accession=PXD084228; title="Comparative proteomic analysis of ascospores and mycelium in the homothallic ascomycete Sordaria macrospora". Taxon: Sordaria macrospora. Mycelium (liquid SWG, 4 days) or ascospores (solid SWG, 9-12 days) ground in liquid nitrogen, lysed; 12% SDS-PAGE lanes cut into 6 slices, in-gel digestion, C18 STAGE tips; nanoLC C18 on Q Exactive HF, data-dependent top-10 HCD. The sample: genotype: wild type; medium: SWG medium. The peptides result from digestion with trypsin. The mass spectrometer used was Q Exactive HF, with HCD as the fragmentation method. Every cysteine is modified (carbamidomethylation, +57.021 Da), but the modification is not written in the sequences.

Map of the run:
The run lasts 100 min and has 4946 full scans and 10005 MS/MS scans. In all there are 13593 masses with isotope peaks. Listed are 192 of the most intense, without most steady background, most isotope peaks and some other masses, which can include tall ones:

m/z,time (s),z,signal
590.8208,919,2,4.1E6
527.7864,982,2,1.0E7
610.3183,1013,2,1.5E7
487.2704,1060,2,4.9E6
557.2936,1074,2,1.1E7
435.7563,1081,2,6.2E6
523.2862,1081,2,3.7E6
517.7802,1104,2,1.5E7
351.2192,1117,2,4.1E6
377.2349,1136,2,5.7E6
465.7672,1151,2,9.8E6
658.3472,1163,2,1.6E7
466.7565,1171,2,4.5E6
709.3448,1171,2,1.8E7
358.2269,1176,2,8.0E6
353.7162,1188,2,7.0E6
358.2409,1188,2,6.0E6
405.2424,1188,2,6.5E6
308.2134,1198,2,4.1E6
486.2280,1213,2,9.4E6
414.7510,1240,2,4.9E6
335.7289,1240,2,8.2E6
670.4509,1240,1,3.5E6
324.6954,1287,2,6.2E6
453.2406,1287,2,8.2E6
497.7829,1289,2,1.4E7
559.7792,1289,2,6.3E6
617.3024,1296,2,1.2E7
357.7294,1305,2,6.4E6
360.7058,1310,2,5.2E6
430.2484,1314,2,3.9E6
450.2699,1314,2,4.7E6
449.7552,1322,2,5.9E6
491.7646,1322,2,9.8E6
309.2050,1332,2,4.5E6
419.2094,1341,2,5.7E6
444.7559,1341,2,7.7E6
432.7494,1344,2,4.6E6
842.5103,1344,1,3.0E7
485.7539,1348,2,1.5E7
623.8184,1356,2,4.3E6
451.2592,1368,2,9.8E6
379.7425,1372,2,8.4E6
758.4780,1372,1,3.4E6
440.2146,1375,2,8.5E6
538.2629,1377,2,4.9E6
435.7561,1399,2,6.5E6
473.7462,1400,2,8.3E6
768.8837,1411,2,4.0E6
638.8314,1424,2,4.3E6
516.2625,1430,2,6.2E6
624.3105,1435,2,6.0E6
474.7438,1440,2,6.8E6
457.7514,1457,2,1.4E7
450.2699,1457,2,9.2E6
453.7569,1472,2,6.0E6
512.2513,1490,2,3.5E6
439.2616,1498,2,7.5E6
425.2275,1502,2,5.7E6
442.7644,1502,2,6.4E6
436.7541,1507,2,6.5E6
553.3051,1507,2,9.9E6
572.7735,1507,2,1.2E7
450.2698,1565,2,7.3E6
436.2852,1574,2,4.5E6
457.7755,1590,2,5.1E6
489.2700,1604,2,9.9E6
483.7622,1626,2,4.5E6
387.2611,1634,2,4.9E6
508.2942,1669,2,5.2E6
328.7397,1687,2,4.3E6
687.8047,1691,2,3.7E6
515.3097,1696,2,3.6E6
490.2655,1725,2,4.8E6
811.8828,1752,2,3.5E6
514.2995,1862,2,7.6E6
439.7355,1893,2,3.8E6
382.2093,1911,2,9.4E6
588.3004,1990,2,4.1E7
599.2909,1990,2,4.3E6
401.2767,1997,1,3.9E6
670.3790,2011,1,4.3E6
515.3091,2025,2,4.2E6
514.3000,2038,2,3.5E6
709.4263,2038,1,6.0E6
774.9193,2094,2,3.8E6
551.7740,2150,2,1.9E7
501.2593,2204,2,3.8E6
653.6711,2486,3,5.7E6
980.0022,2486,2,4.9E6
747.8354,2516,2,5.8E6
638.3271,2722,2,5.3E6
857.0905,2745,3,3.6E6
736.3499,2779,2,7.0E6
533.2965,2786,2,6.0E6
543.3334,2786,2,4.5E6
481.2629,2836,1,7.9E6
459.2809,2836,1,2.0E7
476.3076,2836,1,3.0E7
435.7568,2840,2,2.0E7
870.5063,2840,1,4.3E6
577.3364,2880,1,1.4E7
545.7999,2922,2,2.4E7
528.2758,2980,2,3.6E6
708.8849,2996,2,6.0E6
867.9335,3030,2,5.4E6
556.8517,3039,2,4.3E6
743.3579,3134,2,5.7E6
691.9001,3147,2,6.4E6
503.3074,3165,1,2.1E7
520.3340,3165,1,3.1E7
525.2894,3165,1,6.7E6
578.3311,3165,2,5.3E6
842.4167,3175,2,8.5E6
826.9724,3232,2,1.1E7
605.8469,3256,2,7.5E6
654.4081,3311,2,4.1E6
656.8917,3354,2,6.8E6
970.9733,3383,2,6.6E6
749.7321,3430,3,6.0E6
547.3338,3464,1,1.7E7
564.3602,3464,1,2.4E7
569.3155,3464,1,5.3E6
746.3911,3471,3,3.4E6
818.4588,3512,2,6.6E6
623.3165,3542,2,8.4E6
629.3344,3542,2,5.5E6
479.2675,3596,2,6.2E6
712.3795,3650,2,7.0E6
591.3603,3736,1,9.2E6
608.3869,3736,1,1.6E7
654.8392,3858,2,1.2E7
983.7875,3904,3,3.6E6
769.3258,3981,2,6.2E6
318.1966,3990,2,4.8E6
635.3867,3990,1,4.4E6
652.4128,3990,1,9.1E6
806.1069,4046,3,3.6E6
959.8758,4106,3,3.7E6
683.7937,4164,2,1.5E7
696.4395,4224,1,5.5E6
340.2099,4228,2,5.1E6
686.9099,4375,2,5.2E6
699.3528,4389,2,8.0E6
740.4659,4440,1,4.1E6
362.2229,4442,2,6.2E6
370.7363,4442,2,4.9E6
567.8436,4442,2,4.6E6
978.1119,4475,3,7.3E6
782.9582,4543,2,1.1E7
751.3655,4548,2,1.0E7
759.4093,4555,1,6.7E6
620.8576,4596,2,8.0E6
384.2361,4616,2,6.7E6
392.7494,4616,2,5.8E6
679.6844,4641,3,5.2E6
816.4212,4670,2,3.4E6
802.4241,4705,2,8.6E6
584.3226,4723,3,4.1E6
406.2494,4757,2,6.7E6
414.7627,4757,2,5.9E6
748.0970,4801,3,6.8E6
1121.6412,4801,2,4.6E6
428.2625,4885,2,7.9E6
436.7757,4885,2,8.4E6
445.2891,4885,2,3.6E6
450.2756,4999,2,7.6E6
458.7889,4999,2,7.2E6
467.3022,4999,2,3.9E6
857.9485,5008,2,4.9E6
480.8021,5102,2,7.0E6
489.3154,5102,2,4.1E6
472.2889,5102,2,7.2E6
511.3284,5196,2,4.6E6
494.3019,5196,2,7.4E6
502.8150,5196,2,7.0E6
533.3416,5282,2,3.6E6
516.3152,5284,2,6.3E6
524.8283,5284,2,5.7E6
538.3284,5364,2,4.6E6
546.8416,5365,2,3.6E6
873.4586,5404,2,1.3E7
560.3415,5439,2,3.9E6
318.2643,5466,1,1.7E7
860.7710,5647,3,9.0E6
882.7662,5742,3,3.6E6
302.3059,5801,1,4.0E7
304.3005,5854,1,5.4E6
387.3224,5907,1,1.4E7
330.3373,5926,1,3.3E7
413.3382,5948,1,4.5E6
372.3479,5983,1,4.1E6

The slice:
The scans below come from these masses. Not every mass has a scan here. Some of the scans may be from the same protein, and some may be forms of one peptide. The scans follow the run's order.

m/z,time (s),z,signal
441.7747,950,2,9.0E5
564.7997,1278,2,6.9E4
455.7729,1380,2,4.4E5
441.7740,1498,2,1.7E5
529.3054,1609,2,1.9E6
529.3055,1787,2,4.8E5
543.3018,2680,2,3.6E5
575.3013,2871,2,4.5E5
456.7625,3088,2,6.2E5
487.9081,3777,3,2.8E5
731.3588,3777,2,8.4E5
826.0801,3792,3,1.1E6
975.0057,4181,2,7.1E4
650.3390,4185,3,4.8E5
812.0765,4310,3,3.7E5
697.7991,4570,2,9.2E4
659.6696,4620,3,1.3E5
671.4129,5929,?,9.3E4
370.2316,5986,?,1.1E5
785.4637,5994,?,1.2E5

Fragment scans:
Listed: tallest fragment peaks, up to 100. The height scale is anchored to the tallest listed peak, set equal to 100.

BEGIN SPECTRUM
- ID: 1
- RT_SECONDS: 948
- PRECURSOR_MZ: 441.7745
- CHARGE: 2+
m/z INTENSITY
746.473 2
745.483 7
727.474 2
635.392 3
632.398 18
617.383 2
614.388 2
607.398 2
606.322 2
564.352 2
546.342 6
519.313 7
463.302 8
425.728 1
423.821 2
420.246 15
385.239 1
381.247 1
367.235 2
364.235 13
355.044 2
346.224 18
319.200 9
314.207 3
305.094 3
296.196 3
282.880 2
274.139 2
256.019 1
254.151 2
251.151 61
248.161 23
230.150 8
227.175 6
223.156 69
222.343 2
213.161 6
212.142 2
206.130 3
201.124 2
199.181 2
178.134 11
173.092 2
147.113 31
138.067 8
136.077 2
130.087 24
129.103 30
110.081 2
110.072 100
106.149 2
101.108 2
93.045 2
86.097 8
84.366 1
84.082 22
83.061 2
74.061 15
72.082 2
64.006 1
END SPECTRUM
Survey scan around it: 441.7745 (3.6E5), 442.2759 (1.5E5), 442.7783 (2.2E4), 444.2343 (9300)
Best hit: HLLVTATK
ID confidence: confident, 99%
Could also be: none
Source protein: DUF1993 domain-containing protein (SMACR_03562, A0A8S9A592)
Ions assigned: Imm-V at 72.082; Imm-T at 74.061; Imm-K-17 at 84.082; Imm-L/I at 86.097; Imm-K at 101.108; Imm-H at 110.072; y(1)-18 at 129.103; y(1)-17 at 130.087; y(1) at 147.113; internal-TA at 173.092; internal-LL-28 at 199.181; internal-VT at 201.124; internal-LV at 213.161; a(2) at 223.156; internal-LL at 227.175; y(2)-18 at 230.150; y(2) at 248.161; b(2) at 251.151; internal-TAT at 274.139; internal-LVT-18 at 296.196; internal-LVT at 314.207; y(3) at 319.200; b(3)-18 at 346.224; b(3) at 364.235; y(4) at 420.246; b(4) at 463.302; y(5) at 519.313; b(5)-18 at 546.342; b(5) at 564.352; a(6) at 607.398; y(6)-18 at 614.388; b(6)-18 at 617.383; y(6) at 632.398; b(6) at 635.392; y(7)-18 at 727.474; y(7) at 745.483

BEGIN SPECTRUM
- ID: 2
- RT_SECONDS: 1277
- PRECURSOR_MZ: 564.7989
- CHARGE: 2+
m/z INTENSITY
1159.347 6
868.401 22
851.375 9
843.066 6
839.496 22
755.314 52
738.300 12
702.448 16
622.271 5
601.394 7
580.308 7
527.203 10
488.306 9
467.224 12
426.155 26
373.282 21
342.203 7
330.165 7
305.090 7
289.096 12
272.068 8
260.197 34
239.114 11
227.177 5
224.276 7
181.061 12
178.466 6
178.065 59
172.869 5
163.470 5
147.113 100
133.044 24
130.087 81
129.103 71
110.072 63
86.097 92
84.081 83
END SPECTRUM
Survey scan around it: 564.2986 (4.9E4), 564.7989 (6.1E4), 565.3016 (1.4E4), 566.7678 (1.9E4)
Best hit: CQHTIDLLK via the M+1 peak
ID confidence: confident, 99%
Could also be: none
Source protein: DUF1993 domain-containing protein (SMACR_03562, A0A8S9A592)
Ions assigned: Imm-K-17 at 84.081; Imm-L/I at 86.097; Imm-H at 110.072; y(1)-18 at 129.103; y(1)-17 at 130.087; a(1) at 133.044; y(1) at 147.113; internal-LL at 227.177; internal-HT at 239.114; y(2) at 260.197; b(2)-17 at 272.068; b(2) at 289.096; internal-TID at 330.165; internal-IDL at 342.203; y(3) at 373.282; b(3) at 426.155; internal-HTID at 467.224; y(4) at 488.306; b(4) at 527.203; y(5) at 601.394; b(5)-18 at 622.271; y(6) at 702.448; b(6)-17 at 738.300; b(6) at 755.314; y(7) at 839.496; b(7)-17 at 851.375; b(7) at 868.401

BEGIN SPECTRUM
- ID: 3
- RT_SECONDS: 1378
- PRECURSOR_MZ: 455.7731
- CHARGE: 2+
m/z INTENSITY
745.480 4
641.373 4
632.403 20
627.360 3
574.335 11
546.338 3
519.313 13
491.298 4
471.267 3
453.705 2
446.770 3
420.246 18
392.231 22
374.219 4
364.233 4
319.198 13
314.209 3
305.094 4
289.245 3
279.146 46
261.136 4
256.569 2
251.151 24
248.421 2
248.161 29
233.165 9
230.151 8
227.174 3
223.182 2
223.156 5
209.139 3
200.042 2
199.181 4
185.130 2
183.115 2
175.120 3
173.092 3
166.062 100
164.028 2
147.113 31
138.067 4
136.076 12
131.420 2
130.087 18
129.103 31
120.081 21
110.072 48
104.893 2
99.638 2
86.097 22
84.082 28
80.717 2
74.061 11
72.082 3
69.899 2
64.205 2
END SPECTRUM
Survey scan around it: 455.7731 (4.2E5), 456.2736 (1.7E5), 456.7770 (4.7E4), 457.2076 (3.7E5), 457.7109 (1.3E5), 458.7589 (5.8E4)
Against scan 1, the neutral mass is about 28.00 Da heavier. The peaks in common include scan 1's y(1), y(2), y(3), y(4), y(5), y(6) and y(7). Moved by the same mass: that scan's b(2) to 279.146, b(3) to 392.231, b(4) to 491.298.
Best hit: [+27.9949]-HLLVTATK
ID confidence: probable, 90%
Could also be: none
Source protein: DUF1993 domain-containing protein (SMACR_03562, A0A8S9A592)
Ions assigned: Imm-V at 72.082; Imm-T at 74.061; Imm-K-17 at 84.082; Imm-L/I at 86.097; Imm-H at 110.072; y(1)-18 at 129.103; y(1)-17 at 130.087; a(1) at 138.067; y(1) at 147.113; b(1) at 166.062; internal-TA at 173.092; internal-LL-28 at 199.181; internal-LL at 227.174; y(2)-18 at 230.151; y(2) at 248.161; a(2) at 251.151; b(2)-18 at 261.136; b(2) at 279.146; internal-LVT at 314.209; y(3) at 319.198; a(3) at 364.233; b(3)-18 at 374.219; b(3) at 392.231; y(4) at 420.246; precursor-18^2 at 446.770; b(4) at 491.298; y(5) at 519.313; b(5)-18 at 574.335; y(6) at 632.403; y(7) at 745.480

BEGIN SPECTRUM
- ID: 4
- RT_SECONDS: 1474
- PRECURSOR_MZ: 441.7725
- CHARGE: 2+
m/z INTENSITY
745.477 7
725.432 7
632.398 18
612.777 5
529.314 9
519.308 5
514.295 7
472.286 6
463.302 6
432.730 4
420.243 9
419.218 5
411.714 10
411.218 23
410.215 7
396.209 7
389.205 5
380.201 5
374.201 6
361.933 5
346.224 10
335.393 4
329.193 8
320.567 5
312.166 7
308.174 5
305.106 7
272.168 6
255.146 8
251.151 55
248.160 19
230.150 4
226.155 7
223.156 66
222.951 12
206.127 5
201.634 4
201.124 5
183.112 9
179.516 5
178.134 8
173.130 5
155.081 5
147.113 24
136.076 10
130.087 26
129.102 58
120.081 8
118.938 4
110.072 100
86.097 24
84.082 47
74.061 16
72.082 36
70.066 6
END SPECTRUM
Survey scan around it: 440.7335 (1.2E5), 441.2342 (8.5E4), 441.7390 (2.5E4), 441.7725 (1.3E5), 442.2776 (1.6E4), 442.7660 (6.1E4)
The same precursor as scan 1, but 9 min later. The peaks in common include that scan's b(2), b(4), y(1), y(2), y(4), y(5), y(6) and y(7).
Best hit: HLLVTATK
ID confidence: probable, 90%
Could also be: none
Source protein: DUF1993 domain-containing protein (SMACR_03562, A0A8S9A592)
Ions assigned: Imm-V at 72.082; Imm-T at 74.061; Imm-K-17 at 84.082; Imm-L/I at 86.097; Imm-H at 110.072; y(1)-18 at 129.102; y(1)-17 at 130.087; y(1) at 147.113; internal-VT-18 at 183.112; internal-VT at 201.124; a(2) at 223.156; y(2)-18 at 230.150; y(2) at 248.160; b(2) at 251.151; b(3)-18 at 346.224; y(4) at 420.243; b(4) at 463.302; y(5) at 519.308; y(6) at 632.398; y(7) at 745.477

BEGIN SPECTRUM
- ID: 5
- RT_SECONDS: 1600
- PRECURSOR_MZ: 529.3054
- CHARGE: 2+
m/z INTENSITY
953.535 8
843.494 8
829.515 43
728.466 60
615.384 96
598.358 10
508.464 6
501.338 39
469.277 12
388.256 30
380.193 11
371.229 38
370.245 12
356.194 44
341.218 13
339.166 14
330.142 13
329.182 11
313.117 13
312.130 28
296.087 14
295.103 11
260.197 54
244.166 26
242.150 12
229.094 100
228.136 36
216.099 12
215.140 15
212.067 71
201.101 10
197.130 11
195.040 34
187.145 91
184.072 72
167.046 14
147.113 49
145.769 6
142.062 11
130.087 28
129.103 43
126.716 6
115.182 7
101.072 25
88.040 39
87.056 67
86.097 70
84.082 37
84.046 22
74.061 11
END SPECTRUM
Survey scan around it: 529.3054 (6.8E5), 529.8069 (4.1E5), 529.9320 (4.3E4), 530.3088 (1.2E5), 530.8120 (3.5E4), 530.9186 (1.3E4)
Best hit: NNTINLQLK
ID confidence: confident, 99%
Could also be: none
Source protein: DUF1993 domain-containing protein (SMACR_03562, A0A8S9A592)
Ions assigned: Imm-T at 74.061; Imm-Q-17 at 84.046; Imm-K-17 at 84.082; Imm-L/I at 86.097; a(1) at 87.056; Imm-Q at 101.072; y(1)-18 at 129.103; y(1)-17 at 130.087; y(1) at 147.113; internal-TI-28 at 187.145; internal-TI-18 at 197.130; a(2) at 201.101; b(2)-17 at 212.067; internal-TI at 215.140; internal-NT at 216.099; internal-IN at 228.136; b(2) at 229.094; internal-LQ at 242.150; y(2) at 260.197; b(3)-18 at 312.130; b(3)-17 at 313.117; internal-NTI at 329.182; b(3) at 330.142; internal-INL at 341.218; internal-NLQ at 356.194; y(3)-18 at 370.245; y(3)-17 at 371.229; y(3) at 388.256; internal-INLQ at 469.277; y(4) at 501.338; y(5)-17 at 598.358; y(5) at 615.384; y(6) at 728.466; y(7) at 829.515

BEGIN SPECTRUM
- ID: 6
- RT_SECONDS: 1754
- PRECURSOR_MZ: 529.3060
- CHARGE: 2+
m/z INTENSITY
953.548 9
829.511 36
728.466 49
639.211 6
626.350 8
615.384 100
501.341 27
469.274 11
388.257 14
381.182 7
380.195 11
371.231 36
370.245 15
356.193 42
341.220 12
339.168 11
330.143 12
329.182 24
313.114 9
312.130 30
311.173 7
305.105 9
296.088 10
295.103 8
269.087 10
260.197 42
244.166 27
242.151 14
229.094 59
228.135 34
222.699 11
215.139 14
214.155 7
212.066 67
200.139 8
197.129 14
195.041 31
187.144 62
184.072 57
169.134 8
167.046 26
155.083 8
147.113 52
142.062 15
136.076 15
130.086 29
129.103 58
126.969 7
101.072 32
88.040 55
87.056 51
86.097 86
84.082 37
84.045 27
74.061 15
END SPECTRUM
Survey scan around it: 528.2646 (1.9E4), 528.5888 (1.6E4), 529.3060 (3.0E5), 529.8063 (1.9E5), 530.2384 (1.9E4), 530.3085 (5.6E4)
The same precursor as scan 5, but 3 min later. Recurring here: that scan's b(3), y(1), y(2), y(3), y(4), y(5), y(6) and y(7).
Best hit: NNTINLQLK
ID confidence: confident, 99%
Could also be: none
Source protein: DUF1993 domain-containing protein (SMACR_03562, A0A8S9A592)
Ions assigned: Imm-T at 74.061; Imm-Q-17 at 84.045; Imm-K-17 at 84.082; Imm-L/I at 86.097; a(1) at 87.056; Imm-Q at 101.072; y(1)-18 at 129.103; y(1)-17 at 130.086; y(1) at 147.113; internal-TI-28 at 187.144; internal-TI-18 at 197.129; internal-IN-28 at 200.139; b(2)-17 at 212.066; internal-LQ-28 at 214.155; internal-TI at 215.139; internal-IN at 228.135; b(2) at 229.094; internal-LQ at 242.151; y(2) at 260.197; internal-NTI-18 at 311.173; b(3)-18 at 312.130; b(3)-17 at 313.114; internal-NTI at 329.182; b(3) at 330.143; internal-INL at 341.220; internal-NLQ at 356.193; y(3)-18 at 370.245; y(3)-17 at 371.231; y(3) at 388.257; y(4) at 501.341; y(5) at 615.384; y(6) at 728.466; y(7) at 829.511

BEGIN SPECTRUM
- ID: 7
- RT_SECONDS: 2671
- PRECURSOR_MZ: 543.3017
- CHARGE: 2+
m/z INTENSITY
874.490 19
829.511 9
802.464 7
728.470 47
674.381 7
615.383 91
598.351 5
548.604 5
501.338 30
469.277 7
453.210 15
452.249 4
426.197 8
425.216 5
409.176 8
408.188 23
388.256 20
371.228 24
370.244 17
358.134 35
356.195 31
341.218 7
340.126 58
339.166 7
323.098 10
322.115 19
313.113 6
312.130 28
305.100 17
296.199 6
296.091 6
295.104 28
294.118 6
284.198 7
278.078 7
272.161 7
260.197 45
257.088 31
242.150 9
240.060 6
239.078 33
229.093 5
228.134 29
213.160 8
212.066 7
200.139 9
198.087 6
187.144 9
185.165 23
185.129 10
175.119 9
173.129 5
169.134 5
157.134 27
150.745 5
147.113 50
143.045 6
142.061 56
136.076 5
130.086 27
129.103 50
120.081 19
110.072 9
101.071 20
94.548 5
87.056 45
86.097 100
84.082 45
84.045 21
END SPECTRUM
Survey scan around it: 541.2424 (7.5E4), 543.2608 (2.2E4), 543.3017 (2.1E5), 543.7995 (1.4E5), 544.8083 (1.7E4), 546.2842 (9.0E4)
Relative to scan 6, this peptide measures about 27.99 Da heavier. The peaks in common include scan 6's y(1), y(2), y(3), y(4), y(5), y(6) and y(7). Moved by the same mass: that scan's b(2) to 257.088, b(3) to 358.134.
Best hit: [+27.9949]-NNTINLQLK
ID confidence: probable, 90%
Could also be: none
Source protein: DUF1993 domain-containing protein (SMACR_03562, A0A8S9A592)
Ions assigned: Imm-Q-17 at 84.045; Imm-K-17 at 84.082; Imm-L/I at 86.097; Imm-N at 87.056; Imm-Q at 101.071; y(1)-18 at 129.103; y(1)-17 at 130.086; b(1) at 143.045; y(1) at 147.113; internal-IN-28 at 200.139; internal-IN at 228.134; a(2) at 229.093; b(2)-18 at 239.078; b(2)-17 at 240.060; internal-LQ at 242.150; b(2) at 257.088; y(2) at 260.197; b(3)-18 at 340.126; internal-INL at 341.218; internal-NLQ at 356.195; b(3) at 358.134; y(3)-18 at 370.244; y(3)-17 at 371.228; y(3) at 388.256; b(4)-18 at 453.210; internal-INLQ at 469.277; y(4) at 501.338; y(5)-17 at 598.351; y(5) at 615.383; y(6) at 728.470; y(7) at 829.511

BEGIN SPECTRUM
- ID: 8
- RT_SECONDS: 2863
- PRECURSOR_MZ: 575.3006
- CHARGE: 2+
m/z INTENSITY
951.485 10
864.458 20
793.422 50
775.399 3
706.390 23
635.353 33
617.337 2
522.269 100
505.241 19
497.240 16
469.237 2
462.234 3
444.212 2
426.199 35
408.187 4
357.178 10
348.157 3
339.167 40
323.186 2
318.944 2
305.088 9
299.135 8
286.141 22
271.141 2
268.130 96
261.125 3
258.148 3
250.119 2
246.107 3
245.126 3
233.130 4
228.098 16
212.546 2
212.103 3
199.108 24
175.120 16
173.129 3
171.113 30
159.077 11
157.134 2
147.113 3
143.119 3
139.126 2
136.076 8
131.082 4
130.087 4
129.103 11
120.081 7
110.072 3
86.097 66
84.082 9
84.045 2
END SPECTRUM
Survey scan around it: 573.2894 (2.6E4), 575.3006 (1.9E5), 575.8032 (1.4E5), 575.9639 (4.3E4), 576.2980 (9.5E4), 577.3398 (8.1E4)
Best hit: no confident match

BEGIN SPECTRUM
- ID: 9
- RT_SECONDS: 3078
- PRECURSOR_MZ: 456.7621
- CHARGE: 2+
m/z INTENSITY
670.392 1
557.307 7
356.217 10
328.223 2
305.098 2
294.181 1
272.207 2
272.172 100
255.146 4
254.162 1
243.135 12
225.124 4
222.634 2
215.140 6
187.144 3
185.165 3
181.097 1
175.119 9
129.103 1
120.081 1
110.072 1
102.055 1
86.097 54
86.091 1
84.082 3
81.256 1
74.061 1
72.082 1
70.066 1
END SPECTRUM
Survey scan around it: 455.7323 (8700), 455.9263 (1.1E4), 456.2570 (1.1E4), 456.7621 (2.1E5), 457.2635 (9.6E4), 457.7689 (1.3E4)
Best hit: EILDAPVR
ID confidence: possible, 60%
Could also be: EILDAVPR (unlikely, 25%); something else (unlikely, 15%)
Source protein: Zn(2)-C6 fungal-type domain-containing protein (SMACR_05455, A0A8S8ZN00), if the peptide is right
Ions assigned, taking the likeliest candidate: Imm-P at 70.066; Imm-V at 72.082; Imm-L/I at 86.097; a(1) at 102.055; y(1) at 175.119; a(2) at 215.140; b(2)-18 at 225.124; b(2) at 243.135; a(3) at 328.223; b(3) at 356.217; y(5) at 557.307; y(6) at 670.392

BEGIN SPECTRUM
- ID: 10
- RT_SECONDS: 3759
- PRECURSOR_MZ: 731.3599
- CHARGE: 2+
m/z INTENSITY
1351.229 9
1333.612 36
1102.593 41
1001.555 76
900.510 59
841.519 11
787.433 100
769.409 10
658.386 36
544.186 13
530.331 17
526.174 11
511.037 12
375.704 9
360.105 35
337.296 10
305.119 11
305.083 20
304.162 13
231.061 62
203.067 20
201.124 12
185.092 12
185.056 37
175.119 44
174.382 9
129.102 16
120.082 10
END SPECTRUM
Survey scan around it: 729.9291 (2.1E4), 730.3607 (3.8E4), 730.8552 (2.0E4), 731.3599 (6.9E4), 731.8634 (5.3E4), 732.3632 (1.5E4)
Best hit: DDETTIEQLIER
ID confidence: confident, 99%
Could also be: none
Source protein: DUF1993 domain-containing protein (SMACR_03562, A0A8S9A592)
Ions assigned: y(1) at 175.119; a(2) at 203.067; b(2) at 231.061; y(2) at 304.162; b(3) at 360.105; y(4) at 530.331; b(5)-18 at 544.186; y(5) at 658.386; y(6)-18 at 769.409; y(6) at 787.433; y(7) at 900.510; y(8) at 1001.555

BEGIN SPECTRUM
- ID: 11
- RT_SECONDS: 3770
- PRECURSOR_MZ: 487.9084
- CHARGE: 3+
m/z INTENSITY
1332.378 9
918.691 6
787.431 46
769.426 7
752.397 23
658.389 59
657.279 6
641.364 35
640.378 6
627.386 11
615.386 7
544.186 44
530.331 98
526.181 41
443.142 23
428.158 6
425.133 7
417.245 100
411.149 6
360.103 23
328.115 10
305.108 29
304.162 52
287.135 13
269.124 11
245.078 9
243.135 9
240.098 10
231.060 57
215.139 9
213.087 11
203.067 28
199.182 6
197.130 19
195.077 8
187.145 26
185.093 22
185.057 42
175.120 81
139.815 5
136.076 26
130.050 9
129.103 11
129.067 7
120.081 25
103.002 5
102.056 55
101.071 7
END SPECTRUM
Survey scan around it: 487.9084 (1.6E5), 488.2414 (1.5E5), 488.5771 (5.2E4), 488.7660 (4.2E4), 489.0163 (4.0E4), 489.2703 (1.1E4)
The same neutral mass as scan 10, at another charge and at about the same time. The peaks in common include scan 10's b(2), b(3), y(1), y(2), y(4), y(5) and y(6).
Best hit: DDETTIEQLIER
ID confidence: confident, 99%
Could also be: none
Source protein: DUF1993 domain-containing protein (SMACR_03562, A0A8S9A592)
Ions assigned: Imm-Q at 101.071; Imm-E at 102.056; y(1) at 175.120; internal-TI-28 at 187.145; internal-TI-18 at 197.130; a(2) at 203.067; internal-TI at 215.139; b(2) at 231.060; internal-IE at 243.135; internal-DE at 245.078; y(2)-17 at 287.135; y(2) at 304.162; b(3) at 360.103; y(3) at 417.245; b(4)-18 at 443.142; y(4) at 530.331; b(5)-18 at 544.186; y(5)-18 at 640.378; y(5)-17 at 641.364; b(6)-18 at 657.279; y(5) at 658.389; y(6)-18 at 769.426; y(6) at 787.431

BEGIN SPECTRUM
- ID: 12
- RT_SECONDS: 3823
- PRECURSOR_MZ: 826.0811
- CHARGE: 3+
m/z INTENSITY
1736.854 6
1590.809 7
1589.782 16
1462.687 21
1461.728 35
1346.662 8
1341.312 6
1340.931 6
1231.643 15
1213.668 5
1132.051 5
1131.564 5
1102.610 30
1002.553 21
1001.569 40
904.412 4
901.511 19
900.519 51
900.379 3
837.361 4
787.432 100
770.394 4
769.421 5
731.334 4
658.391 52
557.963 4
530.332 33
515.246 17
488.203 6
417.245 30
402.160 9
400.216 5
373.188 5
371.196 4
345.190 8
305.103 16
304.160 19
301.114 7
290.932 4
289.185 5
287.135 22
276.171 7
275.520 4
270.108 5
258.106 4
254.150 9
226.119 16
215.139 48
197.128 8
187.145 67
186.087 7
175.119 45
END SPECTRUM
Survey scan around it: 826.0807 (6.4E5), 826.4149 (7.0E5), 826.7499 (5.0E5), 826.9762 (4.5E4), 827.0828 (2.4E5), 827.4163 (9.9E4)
Relative to scan 10, the neutral mass is about 1014.52 Da heavier. Recurring here: scan 10's y(1), y(2), y(4), y(5), y(6), y(7) and y(8).
Best hit: LTGQDGPAFKDDETTIEQLIER
ID confidence: confident, 99%
Could also be: none
Source protein: DUF1993 domain-containing protein (SMACR_03562, A0A8S9A592)
Ions assigned: y(1) at 175.119; internal-GQ at 186.087; a(2) at 187.145; b(2)-18 at 197.128; b(2) at 215.139; internal-GPA at 226.119; b(3)-18 at 254.150; internal-EQ at 258.106; internal-DGP at 270.108; internal-FK at 276.171; y(2)-17 at 287.135; internal-GQD at 301.114; y(2) at 304.160; internal-GPAF at 373.188; b(4) at 400.216; internal-TGQD at 402.160; y(3) at 417.245; internal-KDDE at 488.203; b(5) at 515.246; y(4) at 530.332; y(5) at 658.391; y(6)-18 at 769.421; y(6)-17 at 770.394; y(6) at 787.432; y(7) at 900.519; y(8) at 1001.569; y(9) at 1102.610; y(20)^2 at 1131.564; y(10) at 1231.643; y(11) at 1346.662; y(12) at 1461.728; y(13) at 1589.782; y(14) at 1736.854

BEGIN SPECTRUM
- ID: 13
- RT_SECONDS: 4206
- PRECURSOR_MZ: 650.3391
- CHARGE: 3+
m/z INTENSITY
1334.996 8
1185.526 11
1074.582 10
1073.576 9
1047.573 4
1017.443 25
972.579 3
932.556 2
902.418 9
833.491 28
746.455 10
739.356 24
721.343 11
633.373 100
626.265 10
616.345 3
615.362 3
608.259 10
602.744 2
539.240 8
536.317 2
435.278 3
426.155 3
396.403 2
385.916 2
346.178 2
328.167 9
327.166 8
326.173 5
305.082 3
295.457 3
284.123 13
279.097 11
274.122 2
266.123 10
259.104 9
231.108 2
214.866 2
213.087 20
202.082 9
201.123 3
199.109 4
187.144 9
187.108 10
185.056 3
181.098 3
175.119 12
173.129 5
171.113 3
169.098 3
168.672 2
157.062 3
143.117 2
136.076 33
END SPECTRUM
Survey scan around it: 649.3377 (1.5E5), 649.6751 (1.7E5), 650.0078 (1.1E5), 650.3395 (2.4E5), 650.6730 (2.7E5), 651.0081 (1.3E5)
Best hit: HQCLSLYDVSIPTFLR
ID confidence: confident, 99%
Could also be: none
Source protein: DUF1993 domain-containing protein (SMACR_03562, A0A8S9A592)
Ions assigned: Imm-Y at 136.076; internal-VS-18 at 169.098; internal-PT-28 at 171.113; internal-LS-28 at 173.129; y(1) at 175.119; internal-PT-18 at 181.098; internal-VS at 187.108; internal-PT at 199.109; internal-LS at 201.123; b(2) at 266.123; internal-CL at 274.122; internal-YD at 279.097; internal-PTF-18 at 328.167; internal-PTF at 346.178; b(3) at 426.155; y(4) at 536.317; b(4) at 539.240; b(5)-18 at 608.259; y(5)-18 at 615.362; y(5)-17 at 616.345; b(5) at 626.265; y(5) at 633.373; b(6)-18 at 721.343; b(6) at 739.356; y(6) at 746.455; y(7) at 833.491; b(7) at 902.418; y(8) at 932.556; b(8) at 1017.443; y(9) at 1047.573; b(10)-18 at 1185.526

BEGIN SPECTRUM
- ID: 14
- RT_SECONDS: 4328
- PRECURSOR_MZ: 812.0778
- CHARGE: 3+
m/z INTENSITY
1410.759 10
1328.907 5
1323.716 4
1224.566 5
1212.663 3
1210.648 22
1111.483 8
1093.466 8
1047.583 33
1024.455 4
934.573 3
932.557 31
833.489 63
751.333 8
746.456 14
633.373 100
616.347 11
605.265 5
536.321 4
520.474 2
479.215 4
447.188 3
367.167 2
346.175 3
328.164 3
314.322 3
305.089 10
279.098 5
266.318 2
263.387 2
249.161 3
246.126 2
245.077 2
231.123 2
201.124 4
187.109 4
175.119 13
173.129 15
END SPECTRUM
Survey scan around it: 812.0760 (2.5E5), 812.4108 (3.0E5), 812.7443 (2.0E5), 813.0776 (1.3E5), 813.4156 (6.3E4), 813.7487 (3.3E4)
Against scan 13, the neutral mass is about 485.22 Da heavier. Shared peaks include scan 13's y(1), y(4), y(5), y(6), y(7), y(8) and y(9). Moved by the same mass: that scan's b(2) to 751.333 (b(6) here), b(4) to 1024.455 (b(8) here), b(5) to 1111.483 (b(9) here), b(6) to 1224.566 (b(10) here).
Best hit: [+42.0106]-AEDKHQCLSLYDVSIPTFLR
ID confidence: probable, 95%
Could also be: none
Source protein: DUF1993 domain-containing protein (SMACR_03562, A0A8S9A592)
Ions assigned: internal-LS-28 at 173.129; y(1) at 175.119; internal-VS at 187.109; internal-LS at 201.124; internal-ED at 245.077; internal-YD at 279.098; internal-PTF-18 at 328.164; internal-PTF at 346.175; b(6)-18^2 at 367.167; internal-SLYD at 479.215; y(4) at 536.321; b(5)-18 at 605.265; y(5)-17 at 616.347; y(5) at 633.373; y(6) at 746.456; b(6) at 751.333; y(7) at 833.489; y(8) at 932.557; b(8) at 1024.455; y(9) at 1047.583; b(9)-18 at 1093.466; b(9) at 1111.483; y(10) at 1210.648; b(10) at 1224.566; y(12) at 1410.759

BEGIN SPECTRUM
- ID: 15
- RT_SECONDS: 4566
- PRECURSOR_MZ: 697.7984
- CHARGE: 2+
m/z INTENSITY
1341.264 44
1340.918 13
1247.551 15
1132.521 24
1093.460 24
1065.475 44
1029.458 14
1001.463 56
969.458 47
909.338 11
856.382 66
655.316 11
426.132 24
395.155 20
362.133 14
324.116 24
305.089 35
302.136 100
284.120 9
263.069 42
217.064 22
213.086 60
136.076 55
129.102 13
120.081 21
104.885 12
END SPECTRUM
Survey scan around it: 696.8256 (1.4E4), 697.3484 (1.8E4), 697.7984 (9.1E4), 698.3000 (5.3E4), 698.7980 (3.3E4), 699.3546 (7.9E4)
Best hit: M[+15.9949]DYLSNFLAPDA, carrying a sodium ion in place of a proton (+21.982 Da) at an undetermined site
ID confidence: probable, 90%
Could also be: none
Source protein: DUF1993 domain-containing protein (SMACR_03562, A0A8S9A592)
Ions assigned: Imm-F at 120.081; Imm-Y at 136.076; b(2) at 263.069; y(3) at 324.116; b(3)-64 at 362.133; y(4) at 395.155; b(3) at 426.132; y(8) at 856.382; y(9) at 969.458; y(10) at 1132.521; y(11) at 1247.551

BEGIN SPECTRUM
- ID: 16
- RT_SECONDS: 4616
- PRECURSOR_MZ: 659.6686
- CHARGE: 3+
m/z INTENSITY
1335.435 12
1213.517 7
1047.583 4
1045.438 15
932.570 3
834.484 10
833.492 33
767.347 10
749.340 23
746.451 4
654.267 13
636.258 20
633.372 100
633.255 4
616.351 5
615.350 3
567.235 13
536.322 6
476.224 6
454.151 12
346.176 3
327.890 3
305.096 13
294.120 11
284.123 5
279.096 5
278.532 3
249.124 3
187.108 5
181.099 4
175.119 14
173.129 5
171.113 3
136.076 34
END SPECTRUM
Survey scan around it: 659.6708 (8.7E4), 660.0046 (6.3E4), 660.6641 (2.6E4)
Compared with scan 13, the neutral mass is about 27.99 Da heavier. Shared peaks include scan 13's y(1), y(4), y(5), y(6), y(7) and y(9). Moved by the same mass: that scan's b(2) to 294.120, b(3) to 454.151, b(4) to 567.235, b(5) to 654.267, b(6) to 767.347.
Best hit: [+27.9949]-HQCLSLYDVSIPTFLR
ID confidence: probable, 85%
Could also be: something else (unlikely, 15%)
Source protein: DUF1993 domain-containing protein (SMACR_03562, A0A8S9A592)
Ions assigned: Imm-Y at 136.076; y(1) at 175.119; internal-VS at 187.108; internal-TF at 249.124; internal-YD at 279.096; b(4)^2 at 284.123; b(2) at 294.120; internal-PTF at 346.176; b(3) at 454.151; y(4) at 536.322; b(4) at 567.235; y(5)-17 at 616.351; y(5) at 633.372; b(5)-18 at 636.258; b(5) at 654.267; y(6) at 746.451; b(6)-18 at 749.340; b(6) at 767.347; y(7) at 833.492; b(8) at 1045.438; y(9) at 1047.583; b(10)-18 at 1213.517

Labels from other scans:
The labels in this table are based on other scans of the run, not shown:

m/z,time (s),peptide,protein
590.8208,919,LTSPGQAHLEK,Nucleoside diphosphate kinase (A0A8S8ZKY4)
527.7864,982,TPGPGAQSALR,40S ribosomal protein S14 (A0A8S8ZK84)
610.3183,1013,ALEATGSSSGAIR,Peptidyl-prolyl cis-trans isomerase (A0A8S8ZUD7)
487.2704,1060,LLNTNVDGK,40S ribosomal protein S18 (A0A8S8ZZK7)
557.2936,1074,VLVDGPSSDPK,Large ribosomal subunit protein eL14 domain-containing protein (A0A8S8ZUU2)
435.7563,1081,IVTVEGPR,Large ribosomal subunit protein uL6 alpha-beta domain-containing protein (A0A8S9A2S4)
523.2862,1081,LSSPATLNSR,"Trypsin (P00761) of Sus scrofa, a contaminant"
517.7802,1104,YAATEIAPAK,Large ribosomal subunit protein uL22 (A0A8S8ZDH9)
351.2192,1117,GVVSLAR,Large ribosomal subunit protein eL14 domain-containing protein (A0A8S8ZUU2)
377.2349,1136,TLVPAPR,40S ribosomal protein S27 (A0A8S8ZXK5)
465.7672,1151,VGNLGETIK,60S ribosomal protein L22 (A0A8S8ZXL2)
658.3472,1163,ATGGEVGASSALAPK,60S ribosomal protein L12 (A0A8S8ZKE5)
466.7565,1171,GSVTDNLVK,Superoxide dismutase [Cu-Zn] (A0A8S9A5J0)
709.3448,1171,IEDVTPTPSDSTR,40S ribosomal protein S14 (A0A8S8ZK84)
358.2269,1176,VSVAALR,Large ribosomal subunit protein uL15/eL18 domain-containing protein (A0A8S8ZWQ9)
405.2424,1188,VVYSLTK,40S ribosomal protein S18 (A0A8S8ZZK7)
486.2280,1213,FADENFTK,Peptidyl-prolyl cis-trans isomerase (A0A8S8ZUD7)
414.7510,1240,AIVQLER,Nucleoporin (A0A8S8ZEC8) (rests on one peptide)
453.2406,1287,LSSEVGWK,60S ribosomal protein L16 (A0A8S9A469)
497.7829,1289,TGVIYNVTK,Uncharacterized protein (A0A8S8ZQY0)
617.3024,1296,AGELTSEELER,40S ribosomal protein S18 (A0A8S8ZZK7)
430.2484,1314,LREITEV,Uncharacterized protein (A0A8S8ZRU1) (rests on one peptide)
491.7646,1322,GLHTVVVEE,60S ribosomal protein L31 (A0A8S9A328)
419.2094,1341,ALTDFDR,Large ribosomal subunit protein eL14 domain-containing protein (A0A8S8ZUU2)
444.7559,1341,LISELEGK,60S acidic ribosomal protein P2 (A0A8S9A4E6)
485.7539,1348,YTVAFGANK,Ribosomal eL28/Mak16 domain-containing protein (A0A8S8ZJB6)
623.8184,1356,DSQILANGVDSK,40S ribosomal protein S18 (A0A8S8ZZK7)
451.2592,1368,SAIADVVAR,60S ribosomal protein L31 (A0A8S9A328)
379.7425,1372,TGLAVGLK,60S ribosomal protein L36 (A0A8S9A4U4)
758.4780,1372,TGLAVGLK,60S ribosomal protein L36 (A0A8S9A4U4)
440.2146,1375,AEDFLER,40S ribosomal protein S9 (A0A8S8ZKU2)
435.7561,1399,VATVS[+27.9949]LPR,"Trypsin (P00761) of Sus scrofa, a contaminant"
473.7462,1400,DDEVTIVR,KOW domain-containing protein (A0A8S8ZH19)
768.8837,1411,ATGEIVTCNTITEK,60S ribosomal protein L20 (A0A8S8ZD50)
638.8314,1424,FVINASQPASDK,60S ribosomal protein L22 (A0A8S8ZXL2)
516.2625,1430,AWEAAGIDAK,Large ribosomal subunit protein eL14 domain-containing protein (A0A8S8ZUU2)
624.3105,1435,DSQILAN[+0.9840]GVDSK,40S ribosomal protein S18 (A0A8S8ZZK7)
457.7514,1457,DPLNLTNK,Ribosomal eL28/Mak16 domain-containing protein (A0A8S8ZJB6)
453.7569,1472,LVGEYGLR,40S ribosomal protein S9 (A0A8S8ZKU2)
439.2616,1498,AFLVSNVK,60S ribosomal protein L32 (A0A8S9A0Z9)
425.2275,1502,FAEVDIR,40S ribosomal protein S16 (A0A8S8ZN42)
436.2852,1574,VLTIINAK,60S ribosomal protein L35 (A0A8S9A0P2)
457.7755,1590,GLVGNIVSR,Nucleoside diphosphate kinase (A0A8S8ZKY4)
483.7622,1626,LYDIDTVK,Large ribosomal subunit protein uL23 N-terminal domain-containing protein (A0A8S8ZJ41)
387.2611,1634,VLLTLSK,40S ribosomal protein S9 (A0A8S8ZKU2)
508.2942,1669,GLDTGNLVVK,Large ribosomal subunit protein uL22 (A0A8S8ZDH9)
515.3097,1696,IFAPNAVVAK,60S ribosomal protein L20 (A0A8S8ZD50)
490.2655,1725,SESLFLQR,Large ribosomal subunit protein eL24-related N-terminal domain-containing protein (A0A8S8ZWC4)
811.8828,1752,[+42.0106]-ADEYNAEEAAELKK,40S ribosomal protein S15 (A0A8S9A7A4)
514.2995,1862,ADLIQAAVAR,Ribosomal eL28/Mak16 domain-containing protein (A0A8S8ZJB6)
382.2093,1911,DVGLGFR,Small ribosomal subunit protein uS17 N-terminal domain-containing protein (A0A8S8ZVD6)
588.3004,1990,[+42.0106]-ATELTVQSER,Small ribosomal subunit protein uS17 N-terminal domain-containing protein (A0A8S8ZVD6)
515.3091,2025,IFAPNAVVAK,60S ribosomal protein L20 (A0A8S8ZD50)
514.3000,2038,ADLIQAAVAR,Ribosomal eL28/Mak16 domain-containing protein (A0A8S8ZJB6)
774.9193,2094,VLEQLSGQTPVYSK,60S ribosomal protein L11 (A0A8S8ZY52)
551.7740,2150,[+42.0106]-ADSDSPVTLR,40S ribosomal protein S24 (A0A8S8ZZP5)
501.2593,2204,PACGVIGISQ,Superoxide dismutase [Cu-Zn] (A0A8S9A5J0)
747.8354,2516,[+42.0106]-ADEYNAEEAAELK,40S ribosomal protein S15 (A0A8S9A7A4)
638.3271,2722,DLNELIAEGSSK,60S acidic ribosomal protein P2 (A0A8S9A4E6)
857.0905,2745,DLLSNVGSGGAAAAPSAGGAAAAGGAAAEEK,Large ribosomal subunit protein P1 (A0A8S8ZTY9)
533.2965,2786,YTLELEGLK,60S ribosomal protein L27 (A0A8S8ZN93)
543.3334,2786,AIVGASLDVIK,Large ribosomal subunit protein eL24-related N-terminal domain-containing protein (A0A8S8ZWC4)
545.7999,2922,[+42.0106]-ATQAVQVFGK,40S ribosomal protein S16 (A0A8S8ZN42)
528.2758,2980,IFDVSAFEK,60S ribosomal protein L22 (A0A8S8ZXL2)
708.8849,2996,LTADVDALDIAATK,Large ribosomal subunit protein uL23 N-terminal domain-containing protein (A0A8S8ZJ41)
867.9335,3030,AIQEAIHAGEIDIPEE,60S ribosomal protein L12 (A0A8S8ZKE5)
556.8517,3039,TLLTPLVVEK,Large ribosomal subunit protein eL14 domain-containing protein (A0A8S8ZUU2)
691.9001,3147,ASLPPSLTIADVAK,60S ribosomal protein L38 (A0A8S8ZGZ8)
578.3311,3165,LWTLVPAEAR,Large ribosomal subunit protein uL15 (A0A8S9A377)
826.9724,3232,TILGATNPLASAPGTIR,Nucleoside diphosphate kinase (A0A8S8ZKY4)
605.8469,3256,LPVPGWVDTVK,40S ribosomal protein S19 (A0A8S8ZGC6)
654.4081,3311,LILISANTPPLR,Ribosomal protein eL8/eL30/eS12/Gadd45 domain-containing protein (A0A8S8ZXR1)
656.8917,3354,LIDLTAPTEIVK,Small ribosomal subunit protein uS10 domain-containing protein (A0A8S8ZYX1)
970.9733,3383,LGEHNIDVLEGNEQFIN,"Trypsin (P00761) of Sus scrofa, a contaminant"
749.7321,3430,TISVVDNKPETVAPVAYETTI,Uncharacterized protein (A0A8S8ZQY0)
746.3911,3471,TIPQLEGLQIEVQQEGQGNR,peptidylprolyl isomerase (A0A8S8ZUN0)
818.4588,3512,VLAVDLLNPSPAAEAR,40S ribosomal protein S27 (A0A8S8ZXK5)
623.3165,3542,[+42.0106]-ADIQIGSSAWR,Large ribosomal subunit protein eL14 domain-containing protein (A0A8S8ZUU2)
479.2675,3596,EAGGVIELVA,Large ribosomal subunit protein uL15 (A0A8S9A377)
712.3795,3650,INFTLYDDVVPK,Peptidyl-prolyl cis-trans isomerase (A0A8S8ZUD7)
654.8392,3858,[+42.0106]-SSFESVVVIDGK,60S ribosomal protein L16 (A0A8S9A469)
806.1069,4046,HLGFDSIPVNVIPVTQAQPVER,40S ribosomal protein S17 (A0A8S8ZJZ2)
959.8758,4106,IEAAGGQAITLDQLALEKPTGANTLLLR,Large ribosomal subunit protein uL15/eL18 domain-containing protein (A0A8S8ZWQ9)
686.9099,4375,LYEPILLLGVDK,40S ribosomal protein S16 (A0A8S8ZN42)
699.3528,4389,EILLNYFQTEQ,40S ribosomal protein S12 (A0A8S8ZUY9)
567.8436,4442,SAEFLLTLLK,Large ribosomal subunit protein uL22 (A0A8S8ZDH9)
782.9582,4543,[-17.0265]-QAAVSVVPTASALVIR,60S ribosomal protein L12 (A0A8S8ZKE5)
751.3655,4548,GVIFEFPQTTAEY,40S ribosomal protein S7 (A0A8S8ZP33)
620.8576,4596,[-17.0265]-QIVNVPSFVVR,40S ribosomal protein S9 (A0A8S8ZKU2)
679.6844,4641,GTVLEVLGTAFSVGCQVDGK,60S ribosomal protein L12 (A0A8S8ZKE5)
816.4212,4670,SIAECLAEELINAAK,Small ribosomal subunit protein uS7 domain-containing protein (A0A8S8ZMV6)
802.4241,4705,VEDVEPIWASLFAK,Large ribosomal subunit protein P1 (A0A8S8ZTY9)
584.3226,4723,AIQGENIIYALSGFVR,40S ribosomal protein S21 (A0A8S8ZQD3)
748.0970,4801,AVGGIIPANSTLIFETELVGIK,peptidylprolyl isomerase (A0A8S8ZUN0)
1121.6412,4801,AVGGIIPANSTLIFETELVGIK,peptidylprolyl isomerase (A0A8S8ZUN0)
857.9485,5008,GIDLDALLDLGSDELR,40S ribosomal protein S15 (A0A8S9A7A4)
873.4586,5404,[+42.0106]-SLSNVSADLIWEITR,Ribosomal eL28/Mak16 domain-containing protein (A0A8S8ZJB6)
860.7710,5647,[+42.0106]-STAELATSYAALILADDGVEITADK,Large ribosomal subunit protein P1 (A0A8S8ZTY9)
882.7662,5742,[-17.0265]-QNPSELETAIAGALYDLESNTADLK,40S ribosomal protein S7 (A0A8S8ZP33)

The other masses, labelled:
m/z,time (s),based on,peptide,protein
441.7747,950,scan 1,HLLVTATK,DUF1993 domain-containing protein (A0A8S9A592)
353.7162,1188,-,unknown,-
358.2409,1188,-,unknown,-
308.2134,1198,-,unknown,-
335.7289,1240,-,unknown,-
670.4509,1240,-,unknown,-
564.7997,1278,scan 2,CQHTIDLLK via the M+1 peak,DUF1993 domain-containing protein (A0A8S9A592)
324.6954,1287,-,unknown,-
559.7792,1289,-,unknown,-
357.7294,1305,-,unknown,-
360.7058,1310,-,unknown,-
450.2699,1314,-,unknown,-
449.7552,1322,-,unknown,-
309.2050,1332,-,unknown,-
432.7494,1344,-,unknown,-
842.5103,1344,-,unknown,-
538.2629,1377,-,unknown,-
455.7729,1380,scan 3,[+27.9949]-HLLVTATK,DUF1993 domain-containing protein (A0A8S9A592)
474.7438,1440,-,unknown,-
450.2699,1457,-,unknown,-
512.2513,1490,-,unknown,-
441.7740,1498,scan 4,HLLVTATK,DUF1993 domain-containing protein (A0A8S9A592)
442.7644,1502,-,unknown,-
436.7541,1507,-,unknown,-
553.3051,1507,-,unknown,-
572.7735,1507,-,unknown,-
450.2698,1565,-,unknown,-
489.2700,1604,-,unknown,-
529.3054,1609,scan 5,NNTINLQLK,DUF1993 domain-containing protein (A0A8S9A592)
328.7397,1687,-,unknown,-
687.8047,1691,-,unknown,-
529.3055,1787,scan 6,NNTINLQLK,DUF1993 domain-containing protein (A0A8S9A592)
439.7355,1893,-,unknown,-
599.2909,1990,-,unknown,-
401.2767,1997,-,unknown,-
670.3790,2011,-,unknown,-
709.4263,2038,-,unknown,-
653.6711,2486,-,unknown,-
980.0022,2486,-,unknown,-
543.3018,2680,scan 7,[+27.9949]-NNTINLQLK,DUF1993 domain-containing protein (A0A8S9A592)
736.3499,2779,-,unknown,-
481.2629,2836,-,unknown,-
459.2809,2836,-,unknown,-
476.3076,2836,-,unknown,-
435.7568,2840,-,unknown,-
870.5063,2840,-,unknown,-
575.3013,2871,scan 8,unknown,-
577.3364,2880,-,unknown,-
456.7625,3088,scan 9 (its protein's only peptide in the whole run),EILDAPVR (uncertain),"Zn(2)-C6 fungal-type domain-containing protein (A0A8S8ZN00), if the peptide is right (rests on one peptide)"
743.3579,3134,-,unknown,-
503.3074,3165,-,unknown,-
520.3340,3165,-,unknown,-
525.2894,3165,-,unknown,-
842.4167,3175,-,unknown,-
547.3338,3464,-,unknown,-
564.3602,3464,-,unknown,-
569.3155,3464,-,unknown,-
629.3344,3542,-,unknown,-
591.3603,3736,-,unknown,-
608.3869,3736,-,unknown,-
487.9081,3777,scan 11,DDETTIEQLIER,DUF1993 domain-containing protein (A0A8S9A592)
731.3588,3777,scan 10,DDETTIEQLIER,DUF1993 domain-containing protein (A0A8S9A592)
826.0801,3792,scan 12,LTGQDGPAFKDDETTIEQLIER,DUF1993 domain-containing protein (A0A8S9A592)
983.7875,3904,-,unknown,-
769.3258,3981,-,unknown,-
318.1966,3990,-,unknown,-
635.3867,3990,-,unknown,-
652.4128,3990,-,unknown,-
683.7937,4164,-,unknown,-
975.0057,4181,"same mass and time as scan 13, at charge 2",HQCLSLYDVSIPTFLR,DUF1993 domain-containing protein (A0A8S9A592)
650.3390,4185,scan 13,HQCLSLYDVSIPTFLR,DUF1993 domain-containing protein (A0A8S9A592)
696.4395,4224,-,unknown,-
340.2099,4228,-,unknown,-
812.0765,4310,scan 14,[+42.0106]-AEDKHQCLSLYDVSIPTFLR,DUF1993 domain-containing protein (A0A8S9A592)
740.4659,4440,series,"likely an ethoxylated polymer, in a series 44.026 Da apart in neutral mass",-
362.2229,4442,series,"likely an ethoxylated polymer, in a series 44.026 Da apart in neutral mass",-
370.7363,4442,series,"likely an ethoxylated polymer, in a series 44.026 Da apart in neutral mass",-
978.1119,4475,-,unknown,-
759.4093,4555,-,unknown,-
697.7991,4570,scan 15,M[+15.9949]DYLSNFLAPDA with a sodium ion in place of a proton (+21.982 Da); the site is not settled,DUF1993 domain-containing protein (A0A8S9A592)
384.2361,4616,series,"likely an ethoxylated polymer, in a series 44.026 Da apart in neutral mass",-
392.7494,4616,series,"likely an ethoxylated polymer, in a series 44.026 Da apart in neutral mass",-
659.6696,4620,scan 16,[+27.9949]-HQCLSLYDVSIPTFLR,DUF1993 domain-containing protein (A0A8S9A592)
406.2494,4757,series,"likely an ethoxylated polymer, in a series 44.026 Da apart in neutral mass",-
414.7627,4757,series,"likely an ethoxylated polymer, in a series 44.026 Da apart in neutral mass",-
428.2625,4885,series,"likely an ethoxylated polymer, in a series 44.026 Da apart in neutral mass",-
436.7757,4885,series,"likely an ethoxylated polymer, in a series 44.026 Da apart in neutral mass",-
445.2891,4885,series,"likely an ethoxylated polymer, in a series 44.026 Da apart in neutral mass",-
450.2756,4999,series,"likely an ethoxylated polymer, in a series 44.026 Da apart in neutral mass",-
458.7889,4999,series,"likely an ethoxylated polymer, in a series 44.026 Da apart in neutral mass",-
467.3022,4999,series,"likely an ethoxylated polymer, in a series 44.026 Da apart in neutral mass",-
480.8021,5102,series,"likely an ethoxylated polymer, in a series 44.026 Da apart in neutral mass",-
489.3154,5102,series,"likely an ethoxylated polymer, in a series 44.026 Da apart in neutral mass",-
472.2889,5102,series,"likely an ethoxylated polymer, in a series 44.026 Da apart in neutral mass",-
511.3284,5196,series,"likely an ethoxylated polymer, in a series 44.026 Da apart in neutral mass",-
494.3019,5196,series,"likely an ethoxylated polymer, in a series 44.026 Da apart in neutral mass",-
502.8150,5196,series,"likely an ethoxylated polymer, in a series 44.026 Da apart in neutral mass",-
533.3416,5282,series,"likely an ethoxylated polymer, in a series 44.026 Da apart in neutral mass",-
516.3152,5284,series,"likely an ethoxylated polymer, in a series 44.026 Da apart in neutral mass",-
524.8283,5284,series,"likely an ethoxylated polymer, in a series 44.026 Da apart in neutral mass",-
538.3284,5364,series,"likely an ethoxylated polymer, in a series 44.026 Da apart in neutral mass",-
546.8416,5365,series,"likely an ethoxylated polymer, in a series 44.026 Da apart in neutral mass",-
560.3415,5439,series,"likely an ethoxylated polymer, in a series 44.026 Da apart in neutral mass",-
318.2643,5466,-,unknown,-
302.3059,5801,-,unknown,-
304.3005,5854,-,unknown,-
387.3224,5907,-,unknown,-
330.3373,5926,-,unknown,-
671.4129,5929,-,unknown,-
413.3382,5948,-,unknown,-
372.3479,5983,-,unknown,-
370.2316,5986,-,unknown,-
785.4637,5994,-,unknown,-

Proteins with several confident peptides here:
- Scans 1, 2, 3, 4, 5, 6, 7, 10, 11, 12, 13, 14, 15 and 16: 8 peptides of DUF1993 domain-containing protein (SMACR_03562, A0A8S9A592). These scans cover residues 2-21, 28-35, 77-107, 121-129 and 170-181 of its 181 residues.